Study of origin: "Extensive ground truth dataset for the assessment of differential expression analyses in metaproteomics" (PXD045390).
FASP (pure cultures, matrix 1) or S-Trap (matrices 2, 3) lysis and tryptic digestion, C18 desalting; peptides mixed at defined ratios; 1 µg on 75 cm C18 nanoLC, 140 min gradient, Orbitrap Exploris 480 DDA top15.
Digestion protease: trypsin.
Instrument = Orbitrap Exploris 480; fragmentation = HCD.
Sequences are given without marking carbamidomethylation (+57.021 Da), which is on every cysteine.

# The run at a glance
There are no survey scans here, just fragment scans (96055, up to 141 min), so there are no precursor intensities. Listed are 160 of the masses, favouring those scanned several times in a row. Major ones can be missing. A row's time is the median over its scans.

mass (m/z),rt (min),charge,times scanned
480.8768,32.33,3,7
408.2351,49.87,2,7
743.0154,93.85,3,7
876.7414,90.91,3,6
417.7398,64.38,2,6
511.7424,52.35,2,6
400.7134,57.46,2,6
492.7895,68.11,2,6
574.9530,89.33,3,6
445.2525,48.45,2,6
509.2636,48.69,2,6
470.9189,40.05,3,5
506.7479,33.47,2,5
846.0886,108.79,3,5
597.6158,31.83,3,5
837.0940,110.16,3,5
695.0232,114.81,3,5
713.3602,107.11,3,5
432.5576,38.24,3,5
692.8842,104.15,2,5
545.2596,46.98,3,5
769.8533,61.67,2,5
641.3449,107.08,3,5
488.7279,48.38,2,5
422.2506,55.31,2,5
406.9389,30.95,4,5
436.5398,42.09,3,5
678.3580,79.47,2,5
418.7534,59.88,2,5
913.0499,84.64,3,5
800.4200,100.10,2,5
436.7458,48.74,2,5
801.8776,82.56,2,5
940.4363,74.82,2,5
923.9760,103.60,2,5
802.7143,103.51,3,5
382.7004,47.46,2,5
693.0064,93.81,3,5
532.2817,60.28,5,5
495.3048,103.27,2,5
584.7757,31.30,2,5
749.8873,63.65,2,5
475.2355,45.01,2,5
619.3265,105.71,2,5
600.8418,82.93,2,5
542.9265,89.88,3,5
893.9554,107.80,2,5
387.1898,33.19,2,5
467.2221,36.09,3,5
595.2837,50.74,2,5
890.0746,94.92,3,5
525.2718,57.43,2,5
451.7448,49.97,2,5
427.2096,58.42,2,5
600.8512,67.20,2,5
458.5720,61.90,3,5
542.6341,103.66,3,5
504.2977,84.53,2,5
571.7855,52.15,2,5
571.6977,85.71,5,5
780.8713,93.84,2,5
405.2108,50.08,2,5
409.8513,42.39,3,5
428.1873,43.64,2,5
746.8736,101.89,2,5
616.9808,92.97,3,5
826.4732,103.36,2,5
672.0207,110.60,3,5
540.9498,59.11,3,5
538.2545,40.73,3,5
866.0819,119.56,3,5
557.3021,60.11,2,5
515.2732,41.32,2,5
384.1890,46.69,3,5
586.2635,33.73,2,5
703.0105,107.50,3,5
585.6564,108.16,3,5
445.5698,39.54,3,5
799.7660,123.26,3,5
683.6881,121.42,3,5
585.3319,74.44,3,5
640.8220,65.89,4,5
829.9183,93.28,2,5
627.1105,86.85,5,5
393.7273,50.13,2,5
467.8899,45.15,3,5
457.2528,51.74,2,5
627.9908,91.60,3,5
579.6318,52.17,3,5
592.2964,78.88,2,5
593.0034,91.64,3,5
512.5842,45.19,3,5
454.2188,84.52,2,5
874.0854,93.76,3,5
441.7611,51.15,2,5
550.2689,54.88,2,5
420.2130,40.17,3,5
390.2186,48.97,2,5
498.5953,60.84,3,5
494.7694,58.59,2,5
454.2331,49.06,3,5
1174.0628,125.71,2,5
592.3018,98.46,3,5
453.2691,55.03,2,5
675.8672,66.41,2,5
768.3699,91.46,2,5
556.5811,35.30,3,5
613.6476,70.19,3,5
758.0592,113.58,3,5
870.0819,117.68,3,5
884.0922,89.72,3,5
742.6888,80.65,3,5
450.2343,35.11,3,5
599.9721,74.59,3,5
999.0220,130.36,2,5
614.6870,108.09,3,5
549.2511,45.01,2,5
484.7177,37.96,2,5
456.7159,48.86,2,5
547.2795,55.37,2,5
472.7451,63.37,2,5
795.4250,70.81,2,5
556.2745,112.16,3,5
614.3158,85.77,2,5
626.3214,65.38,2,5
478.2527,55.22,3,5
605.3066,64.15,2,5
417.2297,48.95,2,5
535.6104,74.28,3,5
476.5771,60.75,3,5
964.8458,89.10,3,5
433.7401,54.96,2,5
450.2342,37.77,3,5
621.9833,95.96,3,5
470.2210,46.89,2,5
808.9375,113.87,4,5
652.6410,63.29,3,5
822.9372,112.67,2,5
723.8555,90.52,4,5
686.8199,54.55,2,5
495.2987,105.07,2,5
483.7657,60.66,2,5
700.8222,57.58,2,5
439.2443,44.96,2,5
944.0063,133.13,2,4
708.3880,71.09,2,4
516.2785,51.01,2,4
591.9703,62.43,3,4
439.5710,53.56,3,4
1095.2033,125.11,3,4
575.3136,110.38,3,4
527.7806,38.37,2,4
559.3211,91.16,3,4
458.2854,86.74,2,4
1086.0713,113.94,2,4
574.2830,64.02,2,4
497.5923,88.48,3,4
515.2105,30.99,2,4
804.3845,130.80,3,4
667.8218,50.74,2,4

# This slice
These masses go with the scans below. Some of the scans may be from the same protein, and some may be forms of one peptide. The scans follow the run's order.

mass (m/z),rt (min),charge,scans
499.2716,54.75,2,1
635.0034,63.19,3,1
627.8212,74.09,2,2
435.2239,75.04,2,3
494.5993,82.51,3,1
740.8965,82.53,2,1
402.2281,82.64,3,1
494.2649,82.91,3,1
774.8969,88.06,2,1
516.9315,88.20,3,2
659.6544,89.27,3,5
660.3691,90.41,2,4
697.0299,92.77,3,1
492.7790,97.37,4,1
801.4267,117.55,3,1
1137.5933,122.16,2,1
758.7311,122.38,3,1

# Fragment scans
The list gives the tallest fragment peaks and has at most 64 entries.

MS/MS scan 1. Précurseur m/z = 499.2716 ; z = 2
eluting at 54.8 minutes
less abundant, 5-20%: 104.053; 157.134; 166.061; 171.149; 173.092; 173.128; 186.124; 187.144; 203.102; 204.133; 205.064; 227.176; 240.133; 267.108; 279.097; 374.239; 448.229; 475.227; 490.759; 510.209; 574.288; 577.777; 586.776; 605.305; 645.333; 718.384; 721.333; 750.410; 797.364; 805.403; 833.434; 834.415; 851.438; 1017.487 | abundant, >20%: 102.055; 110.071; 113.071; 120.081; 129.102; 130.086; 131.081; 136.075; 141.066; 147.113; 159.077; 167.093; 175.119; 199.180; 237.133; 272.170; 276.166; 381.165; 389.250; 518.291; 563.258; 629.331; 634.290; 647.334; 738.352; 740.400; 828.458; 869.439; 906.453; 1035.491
Assignment: KEFGEFIK (confidence 98%)
Protein: Outer membrane protein (RL2091, Q1MHI0, Rhizobium johnstonii)
Peak annotations: 147.113 (y1); 740.400 (y6); 869.439 (y7); 738.352 (b6); 851.438 (b7); 129.102 (y1-18); 130.086 (y1-17); 518.291 (y4-18); 240.133 (b2-18); 721.333 (b6-17); 833.434 (b7-18); 834.415 (b7-17); 490.759 (precursor-17^2+); 102.055 (imm. E); 120.081 (imm. F)
Likely co-fragmented peptide: ILVHETGTEELTR, charge 3, m/z 499.94; its peaks: 175.119 (y1); 227.176 (b2); 276.166 (y2); 389.250 (y3); 647.334 (y5); 805.403 (y7); 906.453 (y8)

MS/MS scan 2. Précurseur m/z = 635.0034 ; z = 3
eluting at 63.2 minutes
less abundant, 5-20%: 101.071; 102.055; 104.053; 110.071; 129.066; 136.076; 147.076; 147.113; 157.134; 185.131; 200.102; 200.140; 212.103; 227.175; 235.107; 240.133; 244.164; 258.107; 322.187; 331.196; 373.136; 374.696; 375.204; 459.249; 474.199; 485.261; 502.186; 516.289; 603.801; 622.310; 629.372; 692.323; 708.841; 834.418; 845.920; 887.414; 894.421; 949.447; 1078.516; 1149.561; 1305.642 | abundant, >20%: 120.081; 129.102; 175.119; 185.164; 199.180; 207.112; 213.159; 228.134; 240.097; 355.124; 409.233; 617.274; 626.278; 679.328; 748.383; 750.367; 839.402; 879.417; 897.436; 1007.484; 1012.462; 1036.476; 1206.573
Assignment: IVGTVQVGAAQMPNQPHR (confidence 99%)
Protein: Acetyltransferase (RL0257, Q1MMQ5, Rhizobium johnstonii)
Peak annotations: 175.119 (y1); 409.233 (y3); 748.383 (y6); 374.696 (y6^2+); 879.417 (y7); 1007.484 (y8); 1078.516 (y9); 1149.561 (y10); 1206.573 (y11); 603.801 (y11^2+); 1305.642 (y12); 845.920 (y16^2+); 213.159 (b2); 708.841 (y13-17^2+); 185.164 (a2); 200.102 (internal-GAA); 228.134 (internal-VGA); 101.071 (imm. Q); 104.053 (imm. M); 110.071 (imm. H)
Likely co-fragmented peptide: EQDFAGYHFR, charge 2, m/z 635.29; its peaks: 258.107 (b2); 322.187 (y2); 373.136 (b3); 622.310 (y4); 679.328 (y5); 750.367 (y6); 897.436 (y7); 1012.462 (y8)

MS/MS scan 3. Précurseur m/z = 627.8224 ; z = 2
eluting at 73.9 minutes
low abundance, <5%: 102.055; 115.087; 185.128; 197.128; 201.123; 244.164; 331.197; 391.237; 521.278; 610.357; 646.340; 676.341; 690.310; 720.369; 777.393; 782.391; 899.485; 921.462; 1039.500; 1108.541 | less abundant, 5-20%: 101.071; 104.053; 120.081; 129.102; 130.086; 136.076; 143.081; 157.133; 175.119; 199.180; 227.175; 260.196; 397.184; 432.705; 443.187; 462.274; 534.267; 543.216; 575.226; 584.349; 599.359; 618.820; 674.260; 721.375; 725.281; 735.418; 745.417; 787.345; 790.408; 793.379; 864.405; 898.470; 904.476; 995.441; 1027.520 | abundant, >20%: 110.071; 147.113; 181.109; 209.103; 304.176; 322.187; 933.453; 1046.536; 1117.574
Assignment: HALPDMQAMLK (confidence 99%)
Protein: Outer membrane protein (RL2091, Q1MHI0, Rhizobium johnstonii)
Peak annotations: 147.113 (y1); 260.196 (y2); 391.237 (y3); 462.274 (y4); 721.375 (y6); 933.453 (y8); 1046.536 (y9); 1117.574 (y10); 209.103 (b2); 322.187 (b3); 534.267 (b5); 397.184 (b7^2+); 864.405 (b8); 432.705 (b8^2+); 995.441 (b9); 129.102 (y1-18); 130.086 (y1-17); 304.176 (b3-18); 181.109 (a2); 618.820 (precursor-18^2+); 157.133 (internal-AL-28); 185.128 (internal-AL); 674.260 (internal-PDMQAM); 101.071 (imm. Q); 104.053 (imm. M); 110.071 (imm. H)

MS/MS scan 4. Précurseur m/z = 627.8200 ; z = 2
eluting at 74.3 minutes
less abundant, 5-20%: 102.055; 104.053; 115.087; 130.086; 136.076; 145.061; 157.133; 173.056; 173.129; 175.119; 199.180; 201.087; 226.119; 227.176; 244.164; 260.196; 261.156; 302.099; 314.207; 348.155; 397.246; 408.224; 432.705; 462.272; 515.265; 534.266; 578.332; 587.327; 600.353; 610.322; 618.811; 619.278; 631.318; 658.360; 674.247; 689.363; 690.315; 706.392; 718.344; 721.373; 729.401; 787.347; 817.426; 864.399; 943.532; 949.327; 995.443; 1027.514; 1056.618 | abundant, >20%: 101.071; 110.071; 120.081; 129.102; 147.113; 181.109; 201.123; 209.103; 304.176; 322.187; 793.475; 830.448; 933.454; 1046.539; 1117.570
Same precursor as scan 3 and at about the same time. Recurring here: scan 3's b9, y1, y2, y4, y6, y8, y9 and y10.
Assignment: HALPDMQAMLK (confidence 99%)
Protein: Outer membrane protein (RL2091, Q1MHI0, Rhizobium johnstonii)
Peak annotations: 147.113 (y1); 260.196 (y2); 462.272 (y4); 721.373 (y6); 933.454 (y8); 1046.539 (y9); 1117.570 (y10); 209.103 (b2); 322.187 (b3); 534.266 (b5); 864.399 (b8); 432.705 (b8^2+); 995.443 (b9); 129.102 (y1-18); 130.086 (y1-17); 304.176 (b3-18); 181.109 (a2); 618.811 (precursor-18^2+); 101.071 (imm. Q); 104.053 (imm. M); 110.071 (imm. H)

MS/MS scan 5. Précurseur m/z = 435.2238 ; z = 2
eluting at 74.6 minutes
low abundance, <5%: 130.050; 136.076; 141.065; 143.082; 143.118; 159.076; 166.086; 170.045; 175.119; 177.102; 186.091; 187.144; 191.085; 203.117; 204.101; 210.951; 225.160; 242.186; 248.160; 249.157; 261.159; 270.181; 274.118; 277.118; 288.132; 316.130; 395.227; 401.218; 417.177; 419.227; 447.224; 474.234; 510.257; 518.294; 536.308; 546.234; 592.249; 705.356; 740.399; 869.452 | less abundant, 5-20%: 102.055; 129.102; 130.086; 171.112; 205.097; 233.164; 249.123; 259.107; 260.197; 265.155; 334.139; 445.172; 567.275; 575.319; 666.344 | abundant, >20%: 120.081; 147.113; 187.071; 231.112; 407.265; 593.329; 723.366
Assignment: EFGEFIK (confidence 99%)
Protein: Outer membrane protein (RL2091, Q1MHI0, Rhizobium johnstonii)
Peak annotations: 147.113 (y1); 260.197 (y2); 407.265 (y3); 536.308 (y4); 593.329 (y5); 740.399 (y6); 277.118 (b2); 334.139 (b3); 129.102 (y1-18); 130.086 (y1-17); 242.186 (y2-18); 518.294 (y4-18); 575.319 (y5-18); 723.366 (y6-17); 259.107 (b2-18); 316.130 (b3-18); 445.172 (b4-18); 102.055 (a1); 249.123 (a2); 159.076 (internal-GE-28); 187.071 (internal-GE); 233.164 (internal-FI-28); 261.159 (internal-FI); 447.224 (internal-GEFI); 120.081 (imm. F)
Likely co-fragmented peptide: FGVGDFTK, charge 2, m/z 435.72; its peaks: 205.097 (b2); 248.160 (y2); 395.227 (y3); 510.257 (y4); 567.275 (y5); 666.344 (y6)

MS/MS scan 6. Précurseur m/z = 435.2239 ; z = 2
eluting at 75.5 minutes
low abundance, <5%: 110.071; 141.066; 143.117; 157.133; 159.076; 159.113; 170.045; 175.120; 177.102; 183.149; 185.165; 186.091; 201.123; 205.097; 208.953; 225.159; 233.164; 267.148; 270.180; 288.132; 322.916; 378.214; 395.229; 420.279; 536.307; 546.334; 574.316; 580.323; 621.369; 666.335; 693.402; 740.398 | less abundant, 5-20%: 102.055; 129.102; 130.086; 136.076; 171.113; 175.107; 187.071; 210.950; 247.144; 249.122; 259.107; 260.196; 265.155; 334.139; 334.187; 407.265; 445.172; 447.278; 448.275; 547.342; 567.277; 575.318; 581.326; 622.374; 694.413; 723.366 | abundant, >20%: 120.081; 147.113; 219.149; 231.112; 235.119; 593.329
Same precursor as scan 5. The peaks in common include scan 5's b3, y1, y2, y3, y4, y5 and y6.
Assignment: EFGEFIK (confidence 99%)
Protein: Outer membrane protein (RL2091, Q1MHI0, Rhizobium johnstonii)
Peak annotations: 147.113 (y1); 260.196 (y2); 407.265 (y3); 536.307 (y4); 593.329 (y5); 740.398 (y6); 334.139 (b3); 129.102 (y1-18); 130.086 (y1-17); 575.318 (y5-18); 723.366 (y6-17); 259.107 (b2-18); 445.172 (b4-18); 102.055 (a1); 249.122 (a2); 159.076 (internal-GE-28); 177.102 (internal-FG-28); 187.071 (internal-GE); 205.097 (internal-FG); 120.081 (imm. F)

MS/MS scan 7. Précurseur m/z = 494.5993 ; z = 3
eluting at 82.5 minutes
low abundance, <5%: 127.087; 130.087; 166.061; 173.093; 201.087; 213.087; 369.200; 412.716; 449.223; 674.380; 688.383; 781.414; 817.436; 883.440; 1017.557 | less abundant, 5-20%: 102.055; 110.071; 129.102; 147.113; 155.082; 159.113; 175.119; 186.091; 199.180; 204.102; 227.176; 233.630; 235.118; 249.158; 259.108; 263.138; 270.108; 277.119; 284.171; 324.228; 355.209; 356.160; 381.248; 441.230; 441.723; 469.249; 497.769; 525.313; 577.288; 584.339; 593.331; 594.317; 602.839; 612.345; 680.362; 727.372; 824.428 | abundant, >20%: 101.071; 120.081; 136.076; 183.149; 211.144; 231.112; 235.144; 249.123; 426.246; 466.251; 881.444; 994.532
Assignment: EFPILGPDSVAAHK picked at isotope +1 (confidence 99%)
Protein: Outer membrane protein (RL2091, Q1MHI0, Rhizobium johnstonii)
Peak annotations: 147.113 (y1); 284.171 (y2); 355.209 (y3); 426.246 (y4); 525.313 (y5); 612.345 (y6); 727.372 (y7); 824.428 (y8); 412.716 (y8^2+); 881.444 (y9); 441.230 (y9^2+); 994.532 (y10); 497.769 (y10^2+); 602.839 (y12^2+); 277.119 (b2); 129.102 (y1-18); 130.087 (y1-17); 594.317 (y12-17^2+); 259.108 (b2-18); 356.160 (b3-18); 469.249 (b4-18); 102.055 (a1); 249.123 (a2); 127.087 (internal-GP-28); 155.082 (internal-GP); 183.149 (internal-PI-28); 199.180 (internal-IL-28); 211.144 (internal-PI); 213.087 (internal-PD); 227.176 (internal-IL); 270.108 (internal-GPD); 324.228 (internal-PIL); 381.248 (internal-PILG); 593.331 (internal-PILGPD); 110.071 (imm. H); 120.081 (imm. F)

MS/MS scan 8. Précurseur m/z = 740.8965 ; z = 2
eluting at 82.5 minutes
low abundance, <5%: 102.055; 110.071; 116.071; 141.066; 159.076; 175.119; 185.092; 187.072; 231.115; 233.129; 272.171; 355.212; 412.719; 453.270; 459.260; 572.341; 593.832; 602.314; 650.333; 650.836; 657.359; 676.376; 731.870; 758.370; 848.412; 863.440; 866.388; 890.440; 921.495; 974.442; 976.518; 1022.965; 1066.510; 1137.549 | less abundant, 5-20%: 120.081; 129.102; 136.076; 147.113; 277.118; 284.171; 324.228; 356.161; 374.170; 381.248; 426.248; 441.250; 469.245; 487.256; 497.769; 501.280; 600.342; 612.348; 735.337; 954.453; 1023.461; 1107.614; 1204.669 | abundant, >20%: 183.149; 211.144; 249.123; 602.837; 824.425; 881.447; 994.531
Assignment: EFPILGPDSVAAHK (confidence 99%)
Protein: Outer membrane protein (RL2091, Q1MHI0, Rhizobium johnstonii)
Peak annotations: 147.113 (y1); 284.171 (y2); 355.212 (y3); 426.248 (y4); 612.348 (y6); 824.425 (y8); 412.719 (y8^2+); 881.447 (y9); 994.531 (y10); 497.769 (y10^2+); 1107.614 (y11); 1204.669 (y12); 602.837 (y12^2+); 676.376 (y13^2+); 277.118 (b2); 374.170 (b3); 487.256 (b4); 600.342 (b5); 657.359 (b6); 129.102 (y1-18); 863.440 (y9-18); 976.518 (y10-18); 593.832 (y12-18^2+); 356.161 (b3-18); 469.245 (b4-18); 102.055 (a1); 249.123 (a2); 459.260 (a4); 572.341 (a5); 183.149 (internal-PI-28); 211.144 (internal-PI); 324.228 (internal-PIL); 381.248 (internal-PILG); 110.071 (imm. H); 120.081 (imm. F)

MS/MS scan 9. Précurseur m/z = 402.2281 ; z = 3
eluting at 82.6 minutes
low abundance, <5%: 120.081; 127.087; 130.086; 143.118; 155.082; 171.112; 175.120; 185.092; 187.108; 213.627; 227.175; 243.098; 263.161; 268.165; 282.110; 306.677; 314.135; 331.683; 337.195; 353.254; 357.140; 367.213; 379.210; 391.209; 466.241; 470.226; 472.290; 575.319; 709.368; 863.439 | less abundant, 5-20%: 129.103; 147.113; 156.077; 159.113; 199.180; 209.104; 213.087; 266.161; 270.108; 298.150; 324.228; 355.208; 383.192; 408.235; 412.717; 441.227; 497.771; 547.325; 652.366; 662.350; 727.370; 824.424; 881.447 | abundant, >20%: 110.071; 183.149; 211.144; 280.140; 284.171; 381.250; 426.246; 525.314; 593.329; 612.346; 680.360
Against scan 8, the neutral mass is about 276.12 Da lighter. The peaks in common include that scan's y2, y3, y4, y6, y8, y8^2+, y9 and y10^2+. Shifted by that mass: that scan's b4 to 211.144 (b2 here), b5 to 324.228 (b3 here), b6 to 381.250 (b4 here).
Assignment: PILGPDSVAAHK (confidence 99%)
Protein: Outer membrane protein (RL2091, Q1MHI0, Rhizobium johnstonii)
Peak annotations: 147.113 (y1); 284.171 (y2); 355.208 (y3); 426.246 (y4); 213.627 (y4^2+); 525.314 (y5); 263.161 (y5^2+); 612.346 (y6); 306.677 (y6^2+); 727.370 (y7); 824.424 (y8); 412.717 (y8^2+); 881.447 (y9); 441.227 (y9^2+); 497.771 (y10^2+); 211.144 (b2); 324.228 (b3); 381.250 (b4); 593.329 (b6); 680.360 (b7); 129.103 (y1-18); 130.086 (y1-17); 266.161 (y2-18); 337.195 (y3-18); 408.235 (y4-18); 709.368 (y7-18); 863.439 (y9-18); 575.319 (b6-18); 662.350 (b7-18); 183.149 (a2); 353.254 (a4); 652.366 (a7); 127.087 (internal-GP-28); 143.118 (internal-LG-28); 155.082 (internal-GP); 159.113 (internal-SV-28); 171.112 (internal-LG); 185.092 (internal-PD-28); 187.108 (internal-SV); 199.180 (internal-IL-28); 209.104 (internal-AH); 213.087 (internal-PD); 227.175 (internal-IL); 268.165 (internal-LGP); 270.108 (internal-GPD); 280.140 (internal-AAH); 357.140 (internal-GPDS); 379.210 (internal-VAAH); 383.192 (internal-LGPD); 470.226 (internal-PDSVA); 110.071 (imm. H)

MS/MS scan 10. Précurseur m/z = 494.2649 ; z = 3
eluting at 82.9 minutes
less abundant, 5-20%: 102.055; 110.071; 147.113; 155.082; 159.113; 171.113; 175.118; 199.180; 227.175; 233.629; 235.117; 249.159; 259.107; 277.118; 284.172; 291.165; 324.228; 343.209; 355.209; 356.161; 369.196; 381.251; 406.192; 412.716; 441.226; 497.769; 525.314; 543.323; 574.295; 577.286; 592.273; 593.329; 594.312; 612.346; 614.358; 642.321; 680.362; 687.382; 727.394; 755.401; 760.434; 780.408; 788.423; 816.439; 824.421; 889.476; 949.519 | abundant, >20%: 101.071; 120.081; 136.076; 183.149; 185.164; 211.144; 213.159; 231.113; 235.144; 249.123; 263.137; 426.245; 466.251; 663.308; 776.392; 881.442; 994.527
The same neutral mass as scan 8, in a different charge state and at about the same time. Shared peaks include scan 8's y3, y4, y6, y8, y8^2+, y9, y10 and y10^2+.
Assignment: EFPILGPDSVAAHK (confidence 99%)
Protein: Outer membrane protein (RL2091, Q1MHI0, Rhizobium johnstonii)
Peak annotations: 147.113 (y1); 284.172 (y2); 355.209 (y3); 426.245 (y4); 525.314 (y5); 612.346 (y6); 824.421 (y8); 412.716 (y8^2+); 881.442 (y9); 441.226 (y9^2+); 994.527 (y10); 497.769 (y10^2+); 277.118 (b2); 259.107 (b2-18); 356.161 (b3-18); 102.055 (a1); 249.123 (a2); 324.228 (internal-PIL); 381.251 (internal-PILG); 593.329 (internal-PILGPD); 110.071 (imm. H); 120.081 (imm. F)
Likely co-fragmented peptide: VYLPHPEILESVQPGHR, charge 4, m/z 493.52; its peaks: 175.118 (y1); 263.137 (b2); 369.196 (y3); 466.251 (y4); 594.312 (y5); 780.408 (y7); 949.519 (b8)

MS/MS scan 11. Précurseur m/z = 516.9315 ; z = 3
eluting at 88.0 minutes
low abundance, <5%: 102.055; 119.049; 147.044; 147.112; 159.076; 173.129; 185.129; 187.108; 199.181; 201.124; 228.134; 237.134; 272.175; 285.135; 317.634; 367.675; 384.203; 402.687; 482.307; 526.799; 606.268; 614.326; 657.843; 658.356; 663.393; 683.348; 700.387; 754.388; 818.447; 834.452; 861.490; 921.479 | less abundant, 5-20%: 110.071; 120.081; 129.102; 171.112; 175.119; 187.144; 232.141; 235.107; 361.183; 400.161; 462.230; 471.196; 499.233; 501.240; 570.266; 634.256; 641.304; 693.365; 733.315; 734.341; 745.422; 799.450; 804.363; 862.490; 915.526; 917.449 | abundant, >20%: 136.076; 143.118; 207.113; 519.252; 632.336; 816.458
Assignment: YADFHVALLGTEGR (confidence 99%)
Protein: Outer membrane protein (RL2091, Q1MHI0, Rhizobium johnstonii)
Peak annotations: 175.119 (y1); 232.141 (y2); 361.183 (y3); 462.230 (y4); 519.252 (y5); 632.336 (y6); 745.422 (y7); 816.458 (y8); 915.526 (y9); 526.799 (y10^2+); 657.843 (y12^2+); 693.365 (y13^2+); 235.107 (b2); 634.256 (b5); 317.634 (b5^2+); 804.363 (b7); 402.687 (b7^2+); 917.449 (b8); 501.240 (y5-18); 614.326 (y6-18); 207.113 (a2); 606.268 (a5); 143.118 (internal-VA-28); 159.076 (internal-GT); 171.112 (internal-VA); 185.129 (internal-AL); 237.134 (internal-HV); 285.135 (internal-FH); 384.203 (internal-FHV); 400.161 (internal-DFH); 471.196 (internal-ADFH); 499.233 (internal-DFHV); 102.055 (imm. E); 110.071 (imm. H); 120.081 (imm. F); 136.076 (imm. Y)

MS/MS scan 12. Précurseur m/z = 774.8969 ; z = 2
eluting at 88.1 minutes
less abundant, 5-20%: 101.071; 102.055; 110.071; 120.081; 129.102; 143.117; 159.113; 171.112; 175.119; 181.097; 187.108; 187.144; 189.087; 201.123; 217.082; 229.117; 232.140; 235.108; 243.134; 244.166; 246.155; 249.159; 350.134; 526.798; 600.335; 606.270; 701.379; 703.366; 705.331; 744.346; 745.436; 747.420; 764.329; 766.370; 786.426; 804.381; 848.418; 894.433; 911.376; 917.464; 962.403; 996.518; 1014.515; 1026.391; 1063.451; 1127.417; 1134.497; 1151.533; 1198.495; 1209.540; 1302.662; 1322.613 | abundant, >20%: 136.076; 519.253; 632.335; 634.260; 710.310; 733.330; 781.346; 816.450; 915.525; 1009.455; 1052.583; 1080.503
Same neutral mass as scan 11, at another charge and at about the same time. Shared peaks include that scan's b5, y1, y2, y5, y6, y8, y9 and y10^2+.
Assignment: YADFHVALLGTEGR (confidence 99%)
Protein: Outer membrane protein (RL2091, Q1MHI0, Rhizobium johnstonii)
Peak annotations: 175.119 (y1); 232.140 (y2); 519.253 (y5); 632.335 (y6); 816.450 (y8); 915.525 (y9); 1052.583 (y10); 526.798 (y10^2+); 600.335 (y11^2+); 235.108 (b2); 350.134 (b3); 634.260 (b5); 733.330 (b6); 606.270 (a5); 705.331 (a6); 143.117 (internal-VA-28); 171.112 (internal-VA); 102.055 (imm. E); 110.071 (imm. H); 120.081 (imm. F); 136.076 (imm. Y)
Likely co-fragmented peptide: EVLEADLAGEYDAR, charge 2, m/z 775.87; its peaks: 229.117 (b2); 246.155 (y2); 710.310 (y6); 781.346 (y7); 894.433 (y8); 1009.455 (y9); 1080.503 (y10); 1209.540 (y11); 1322.613 (y12)

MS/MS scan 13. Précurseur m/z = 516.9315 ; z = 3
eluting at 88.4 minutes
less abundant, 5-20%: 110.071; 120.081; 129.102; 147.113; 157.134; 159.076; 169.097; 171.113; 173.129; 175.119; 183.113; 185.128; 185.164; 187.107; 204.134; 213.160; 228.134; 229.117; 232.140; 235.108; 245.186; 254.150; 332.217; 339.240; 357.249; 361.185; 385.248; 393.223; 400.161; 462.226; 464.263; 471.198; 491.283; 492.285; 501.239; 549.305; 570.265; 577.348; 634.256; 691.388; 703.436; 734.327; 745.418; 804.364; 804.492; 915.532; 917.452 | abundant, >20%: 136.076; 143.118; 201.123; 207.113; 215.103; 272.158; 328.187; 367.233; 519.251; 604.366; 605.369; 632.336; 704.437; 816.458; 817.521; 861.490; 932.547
Same precursor as scan 11 and at about the same time. Shared peaks include that scan's y2, y3, y4, y5, y6, y7, y8 and y9.
Assignment: YADFHVALLGTEGR (confidence 99%)
Protein: Outer membrane protein (RL2091, Q1MHI0, Rhizobium johnstonii)
Peak annotations: 175.119 (y1); 232.140 (y2); 361.185 (y3); 462.226 (y4); 519.251 (y5); 632.336 (y6); 745.418 (y7); 816.458 (y8); 915.532 (y9); 235.108 (b2); 634.256 (b5); 804.364 (b7); 917.452 (b8); 501.239 (y5-18); 207.113 (a2); 254.150 (internal-LGT-18); 272.158 (internal-LGT); 385.248 (internal-LLGT); 400.161 (internal-DFH); 471.198 (internal-ADFH); 110.071 (imm. H); 120.081 (imm. F); 136.076 (imm. Y)
Likely co-fragmented peptide: VDLVISSLGK, charge 2, m/z 515.81; its peaks: 147.113 (y1); 204.134 (y2); 215.103 (b2); 328.187 (b3); 491.283 (y5); 604.366 (y6); 703.436 (y7)

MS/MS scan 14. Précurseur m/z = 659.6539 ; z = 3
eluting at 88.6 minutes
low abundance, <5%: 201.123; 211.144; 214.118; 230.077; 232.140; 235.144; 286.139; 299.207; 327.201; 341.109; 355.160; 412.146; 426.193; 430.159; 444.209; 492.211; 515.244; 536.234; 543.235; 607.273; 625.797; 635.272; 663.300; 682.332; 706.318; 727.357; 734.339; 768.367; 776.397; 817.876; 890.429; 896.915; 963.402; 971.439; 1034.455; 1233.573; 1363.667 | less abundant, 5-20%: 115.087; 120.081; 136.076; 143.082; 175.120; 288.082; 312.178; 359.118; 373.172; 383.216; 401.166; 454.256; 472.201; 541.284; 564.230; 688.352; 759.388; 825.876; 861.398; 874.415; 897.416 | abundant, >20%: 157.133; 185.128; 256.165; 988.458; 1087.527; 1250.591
Assignment: none found

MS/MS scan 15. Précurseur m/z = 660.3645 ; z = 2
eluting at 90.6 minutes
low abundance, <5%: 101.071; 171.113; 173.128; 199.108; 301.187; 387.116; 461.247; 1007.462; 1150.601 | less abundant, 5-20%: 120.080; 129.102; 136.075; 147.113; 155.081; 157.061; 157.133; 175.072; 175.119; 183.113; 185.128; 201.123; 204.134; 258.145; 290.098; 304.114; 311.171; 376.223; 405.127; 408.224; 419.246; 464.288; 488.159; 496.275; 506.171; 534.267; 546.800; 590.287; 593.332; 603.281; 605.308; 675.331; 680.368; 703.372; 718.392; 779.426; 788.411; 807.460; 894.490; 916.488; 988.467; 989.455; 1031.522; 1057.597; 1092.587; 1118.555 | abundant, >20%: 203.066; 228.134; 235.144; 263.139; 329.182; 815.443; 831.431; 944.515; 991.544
Assignment: AGVTPSTLEFIGK (confidence 99%)
Protein: Transmembrane component of ABC transporter (RL3721, Q1MCX0, Rhizobium johnstonii)
Peak annotations: 147.113 (y1); 204.134 (y2); 464.288 (y4); 593.332 (y5); 807.460 (y7); 894.490 (y8); 991.544 (y9); 496.275 (y9^2+); 1092.587 (y10); 546.800 (y10^2+); 228.134 (b3); 329.182 (b4); 129.102 (y1-18); 311.171 (b4-18); 408.224 (b5-18); 101.071 (a2); 301.187 (a4); 258.145 (internal-GVT); 675.331 (internal-PSTLEF); 120.080 (imm. F)
Likely co-fragmented peptide: SDSDTPLADMIR, charge 2, m/z 660.81; its peaks: 175.119 (y1); 203.066 (b2); 290.098 (b3); 405.127 (b4); 419.246 (y3); 506.171 (b5); 534.267 (y4); 605.308 (y5); 718.392 (y6); 815.443 (y7); 916.488 (y8); 1031.522 (y9); 1118.555 (y10)

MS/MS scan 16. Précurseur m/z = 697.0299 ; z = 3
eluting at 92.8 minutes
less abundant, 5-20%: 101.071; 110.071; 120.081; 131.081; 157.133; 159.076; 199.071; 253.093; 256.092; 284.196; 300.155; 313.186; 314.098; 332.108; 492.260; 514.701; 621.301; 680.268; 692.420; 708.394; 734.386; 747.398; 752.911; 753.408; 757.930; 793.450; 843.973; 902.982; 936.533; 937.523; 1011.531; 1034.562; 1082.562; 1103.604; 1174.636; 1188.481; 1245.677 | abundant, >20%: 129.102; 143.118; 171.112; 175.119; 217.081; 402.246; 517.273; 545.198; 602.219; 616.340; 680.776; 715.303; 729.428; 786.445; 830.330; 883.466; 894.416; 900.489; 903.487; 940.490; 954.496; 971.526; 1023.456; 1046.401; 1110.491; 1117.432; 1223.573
Assignment: ASDETAVAVAASLGVSEDKIR (confidence 90%)
Protein: Outer membrane protein (RL2091, Q1MHI0, Rhizobium johnstonii)
Peak annotations: 175.119 (y1); 747.398 (y6); 903.487 (y8); 1103.604 (y10); 1174.636 (y11); 1245.677 (y12); 708.394 (y14^2+); 757.930 (y15^2+); 793.450 (y16^2+); 843.973 (y17^2+); 159.076 (b2); 256.092 (b3-18); 131.081 (a2)
Likely co-fragmented peptide: HDYEGLDTDAANGLVDNLR, charge 3, m/z 696.66; its peaks: 253.093 (b2); 402.246 (y3); 517.273 (y4); 545.198 (b4); 602.219 (b5); 616.340 (y5); 715.303 (b6); 729.428 (y6); 786.445 (y7); 830.330 (b7); 900.489 (y8); 971.526 (y9); 1046.401 (b9); 1188.481 (b11)

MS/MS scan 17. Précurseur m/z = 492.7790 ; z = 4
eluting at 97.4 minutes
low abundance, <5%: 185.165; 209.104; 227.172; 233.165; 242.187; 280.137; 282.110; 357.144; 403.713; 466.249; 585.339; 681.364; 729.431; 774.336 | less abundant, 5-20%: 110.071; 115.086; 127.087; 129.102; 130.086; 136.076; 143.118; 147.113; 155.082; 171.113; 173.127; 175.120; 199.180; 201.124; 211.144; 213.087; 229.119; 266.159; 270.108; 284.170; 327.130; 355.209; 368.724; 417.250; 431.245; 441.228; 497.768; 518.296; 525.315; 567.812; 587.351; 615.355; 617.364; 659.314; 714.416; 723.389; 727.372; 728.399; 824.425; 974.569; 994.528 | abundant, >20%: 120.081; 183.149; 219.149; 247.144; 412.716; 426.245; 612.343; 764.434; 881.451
Compared with scan 8, this peptide measures about 487.31 Da heavier. Shared peaks include scan 8's y3, y4, y6, y8, y8^2+, y9, y10 and y10^2+. Moved by the same mass: that scan's b2 to 764.434 (b6 here), b4 to 974.569 (b8 here).
Assignment: FVLKEFPILGPDSVAAHK (confidence 99%)
Protein: Outer membrane protein (RL2091, Q1MHI0, Rhizobium johnstonii)
Peak annotations: 147.113 (y1); 284.170 (y2); 355.209 (y3); 426.245 (y4); 525.315 (y5); 612.343 (y6); 727.372 (y7); 824.425 (y8); 412.716 (y8^2+); 881.451 (y9); 441.228 (y9^2+); 994.528 (y10); 497.768 (y10^2+); 247.144 (b2); 617.364 (b5); 764.434 (b6); 431.245 (b7^2+); 974.569 (b8); 129.102 (y1-18); 130.086 (y1-17); 266.159 (y2-18); 403.713 (y8-18^2+); 219.149 (a2); 127.087 (internal-GP-28); 143.118 (internal-LG-28); 155.082 (internal-GP); 171.113 (internal-LG); 183.149 (internal-PI-28); 209.104 (internal-AH); 211.144 (internal-PI); 213.087 (internal-PD); 242.187 (internal-LK); 270.108 (internal-GPD); 518.296 (internal-LKEF); 110.071 (imm. H); 120.081 (imm. F)

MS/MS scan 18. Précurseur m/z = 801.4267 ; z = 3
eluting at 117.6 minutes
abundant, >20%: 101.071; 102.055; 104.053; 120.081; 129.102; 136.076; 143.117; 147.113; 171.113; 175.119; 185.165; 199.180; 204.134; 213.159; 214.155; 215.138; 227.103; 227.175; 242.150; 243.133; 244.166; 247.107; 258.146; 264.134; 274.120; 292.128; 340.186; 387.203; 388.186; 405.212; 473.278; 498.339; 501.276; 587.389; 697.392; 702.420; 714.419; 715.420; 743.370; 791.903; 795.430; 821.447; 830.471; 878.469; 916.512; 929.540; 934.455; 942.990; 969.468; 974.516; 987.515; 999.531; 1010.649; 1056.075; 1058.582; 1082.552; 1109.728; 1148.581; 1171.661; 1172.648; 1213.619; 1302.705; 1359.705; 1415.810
Assignment: QYLIENPEIMLEVQDALQKK (confidence 50%); alternatively QYLLENPEIMLEVQDALQKK (confidence 50%)
Protein: Outer membrane protein (RL2091, Q1MHI0, Rhizobium johnstonii)
Peak annotations under the best match: 147.113 (y1); 587.389 (y5); 702.420 (y6); 830.471 (y7); 929.540 (y8); 1058.582 (y9); 1171.661 (y10); 1302.705 (y11); 821.447 (y14^2+); 878.469 (y15^2+); 942.990 (y16^2+); 999.531 (y17^2+); 1056.075 (y18^2+); 292.128 (b2); 405.212 (b3); 129.102 (y1-18); 498.339 (y4-18); 274.120 (b2-18); 387.203 (b3-18); 388.186 (b3-17); 743.370 (b6-18); 969.468 (b8-18); 1082.552 (b9-18); 101.071 (a1); 264.134 (a2); 199.180 (internal-LI-28); 214.155 (internal-LQ-28); 215.138 (internal-IE-28); 227.103 (internal-PE); 227.175 (internal-LI); 242.150 (internal-LQ); 243.133 (internal-IE); 340.186 (internal-PEI); 102.055 (imm. E); 104.053 (imm. M); 136.076 (imm. Y)

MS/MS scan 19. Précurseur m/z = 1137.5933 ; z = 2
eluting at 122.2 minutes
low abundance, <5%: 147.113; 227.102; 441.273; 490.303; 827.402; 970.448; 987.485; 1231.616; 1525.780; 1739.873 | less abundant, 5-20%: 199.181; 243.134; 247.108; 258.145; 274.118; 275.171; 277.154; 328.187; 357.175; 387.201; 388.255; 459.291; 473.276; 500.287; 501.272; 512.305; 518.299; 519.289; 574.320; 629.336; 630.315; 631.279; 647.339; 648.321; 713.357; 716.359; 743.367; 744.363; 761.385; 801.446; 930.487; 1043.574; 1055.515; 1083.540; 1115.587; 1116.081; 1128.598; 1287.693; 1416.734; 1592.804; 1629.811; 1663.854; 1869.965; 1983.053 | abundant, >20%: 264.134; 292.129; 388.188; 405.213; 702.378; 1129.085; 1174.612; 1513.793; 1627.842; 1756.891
Assignment: QYLIENPEIMLEVQDALQK (confidence 50%); alternatively QYLLENPEIMLEVQDALQK (confidence 50%)
Protein: Outer membrane protein (RL2091, Q1MHI0, Rhizobium johnstonii)
Peak annotations under the best match: 147.113 (y1); 275.171 (y2); 388.255 (y3); 459.291 (y4); 574.320 (y5); 702.378 (y6); 801.446 (y7); 930.487 (y8); 1043.574 (y9); 1174.612 (y10); 1287.693 (y11); 1416.734 (y12); 1513.793 (y13); 1627.842 (y14); 1756.891 (y15); 1869.965 (y16); 1983.053 (y17); 292.129 (b2); 405.213 (b3); 518.299 (b4); 647.339 (b5); 761.385 (b6); 987.485 (b8); 1231.616 (b10); 258.145 (y2-17); 1739.873 (y15-17); 274.118 (b2-18); 387.201 (b3-18); 388.188 (b3-17); 500.287 (b4-18); 501.272 (b4-17); 629.336 (b5-18); 630.315 (b5-17); 743.367 (b6-18); 744.363 (b6-17); 970.448 (b8-17); 1083.540 (b9-17); 264.134 (a2); 490.303 (a4); 1128.598 (precursor-18^2+); 1129.085 (precursor-17^2+); 227.102 (internal-PE); 243.134 (internal-IE); 277.154 (internal-YL); 357.175 (internal-IEN); 713.357 (internal-PEIMLE)

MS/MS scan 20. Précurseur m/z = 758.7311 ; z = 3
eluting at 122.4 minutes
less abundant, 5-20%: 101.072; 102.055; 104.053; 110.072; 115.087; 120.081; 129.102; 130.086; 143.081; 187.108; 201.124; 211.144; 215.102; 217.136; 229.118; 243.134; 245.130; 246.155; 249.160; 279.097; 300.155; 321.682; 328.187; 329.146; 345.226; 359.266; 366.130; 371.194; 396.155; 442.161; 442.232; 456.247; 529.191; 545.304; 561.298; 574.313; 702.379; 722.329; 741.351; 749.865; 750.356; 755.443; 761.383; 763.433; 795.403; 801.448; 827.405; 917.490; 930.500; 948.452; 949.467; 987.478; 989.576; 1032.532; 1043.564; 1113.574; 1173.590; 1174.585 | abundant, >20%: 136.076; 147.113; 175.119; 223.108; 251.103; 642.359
Assignment: QYLIENPEIMLEVQDALQK (confidence 45%); alternatively QYLLENPEIMLEVQDALQK (confidence 45%)
Protein: Outer membrane protein (RL2091, Q1MHI0, Rhizobium johnstonii)
Peak annotations under the best match: 147.113 (y1); 702.379 (y6); 801.448 (y7); 1043.564 (y9); 761.383 (b6); 987.478 (b8); 129.102 (y1-18); 130.086 (y1-17); 101.072 (a1); 300.155 (internal-DAL); 102.055 (imm. E); 104.053 (imm. M); 136.076 (imm. Y)

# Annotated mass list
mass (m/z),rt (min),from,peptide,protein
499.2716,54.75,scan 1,KEFGEFIK,Outer membrane protein (Q1MHI0)
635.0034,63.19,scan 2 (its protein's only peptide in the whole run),IVGTVQVGAAQMPNQPHR,Acetyltransferase (Q1MMQ5) (rests on one peptide)
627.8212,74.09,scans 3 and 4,HALPDMQAMLK,Outer membrane protein (Q1MHI0)
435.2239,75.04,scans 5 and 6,EFGEFIK,Outer membrane protein (Q1MHI0)
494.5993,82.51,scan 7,EFPILGPDSVAAHK picked at isotope +1,Outer membrane protein (Q1MHI0)
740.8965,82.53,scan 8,EFPILGPDSVAAHK,Outer membrane protein (Q1MHI0)
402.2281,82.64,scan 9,PILGPDSVAAHK,Outer membrane protein (Q1MHI0)
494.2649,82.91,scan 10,EFPILGPDSVAAHK,Outer membrane protein (Q1MHI0)
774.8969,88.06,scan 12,YADFHVALLGTEGR,Outer membrane protein (Q1MHI0)
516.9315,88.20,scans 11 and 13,YADFHVALLGTEGR,Outer membrane protein (Q1MHI0)
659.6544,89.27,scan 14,not assigned,-
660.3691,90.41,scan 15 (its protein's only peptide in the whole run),AGVTPSTLEFIGK,Transmembrane component of ABC transporter (Q1MCX0) (rests on one peptide)
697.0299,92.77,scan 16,ASDETAVAVAASLGVSEDKIR,Outer membrane protein (Q1MHI0)
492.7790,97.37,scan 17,FVLKEFPILGPDSVAAHK,Outer membrane protein (Q1MHI0)
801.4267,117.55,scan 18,QYLIENPEIMLEVQDALQKK (I or L uncertain),Outer membrane protein (Q1MHI0)
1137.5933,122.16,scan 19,QYLIENPEIMLEVQDALQK (I or L uncertain),Outer membrane protein (Q1MHI0)
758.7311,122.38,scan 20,QYLIENPEIMLEVQDALQK (I or L uncertain),Outer membrane protein (Q1MHI0)

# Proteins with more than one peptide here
- Scans 1, 3, 4, 5, 6, 7, 8, 9, 10, 11, 12, 13, 16, 17, 18, 19 and 20: 10 peptides of Outer membrane protein (RL2091, Q1MHI0, Rhizobium johnstonii). These scans cover residues 32-59, 110-120, 127-144 and 157-191 of its 252 residues.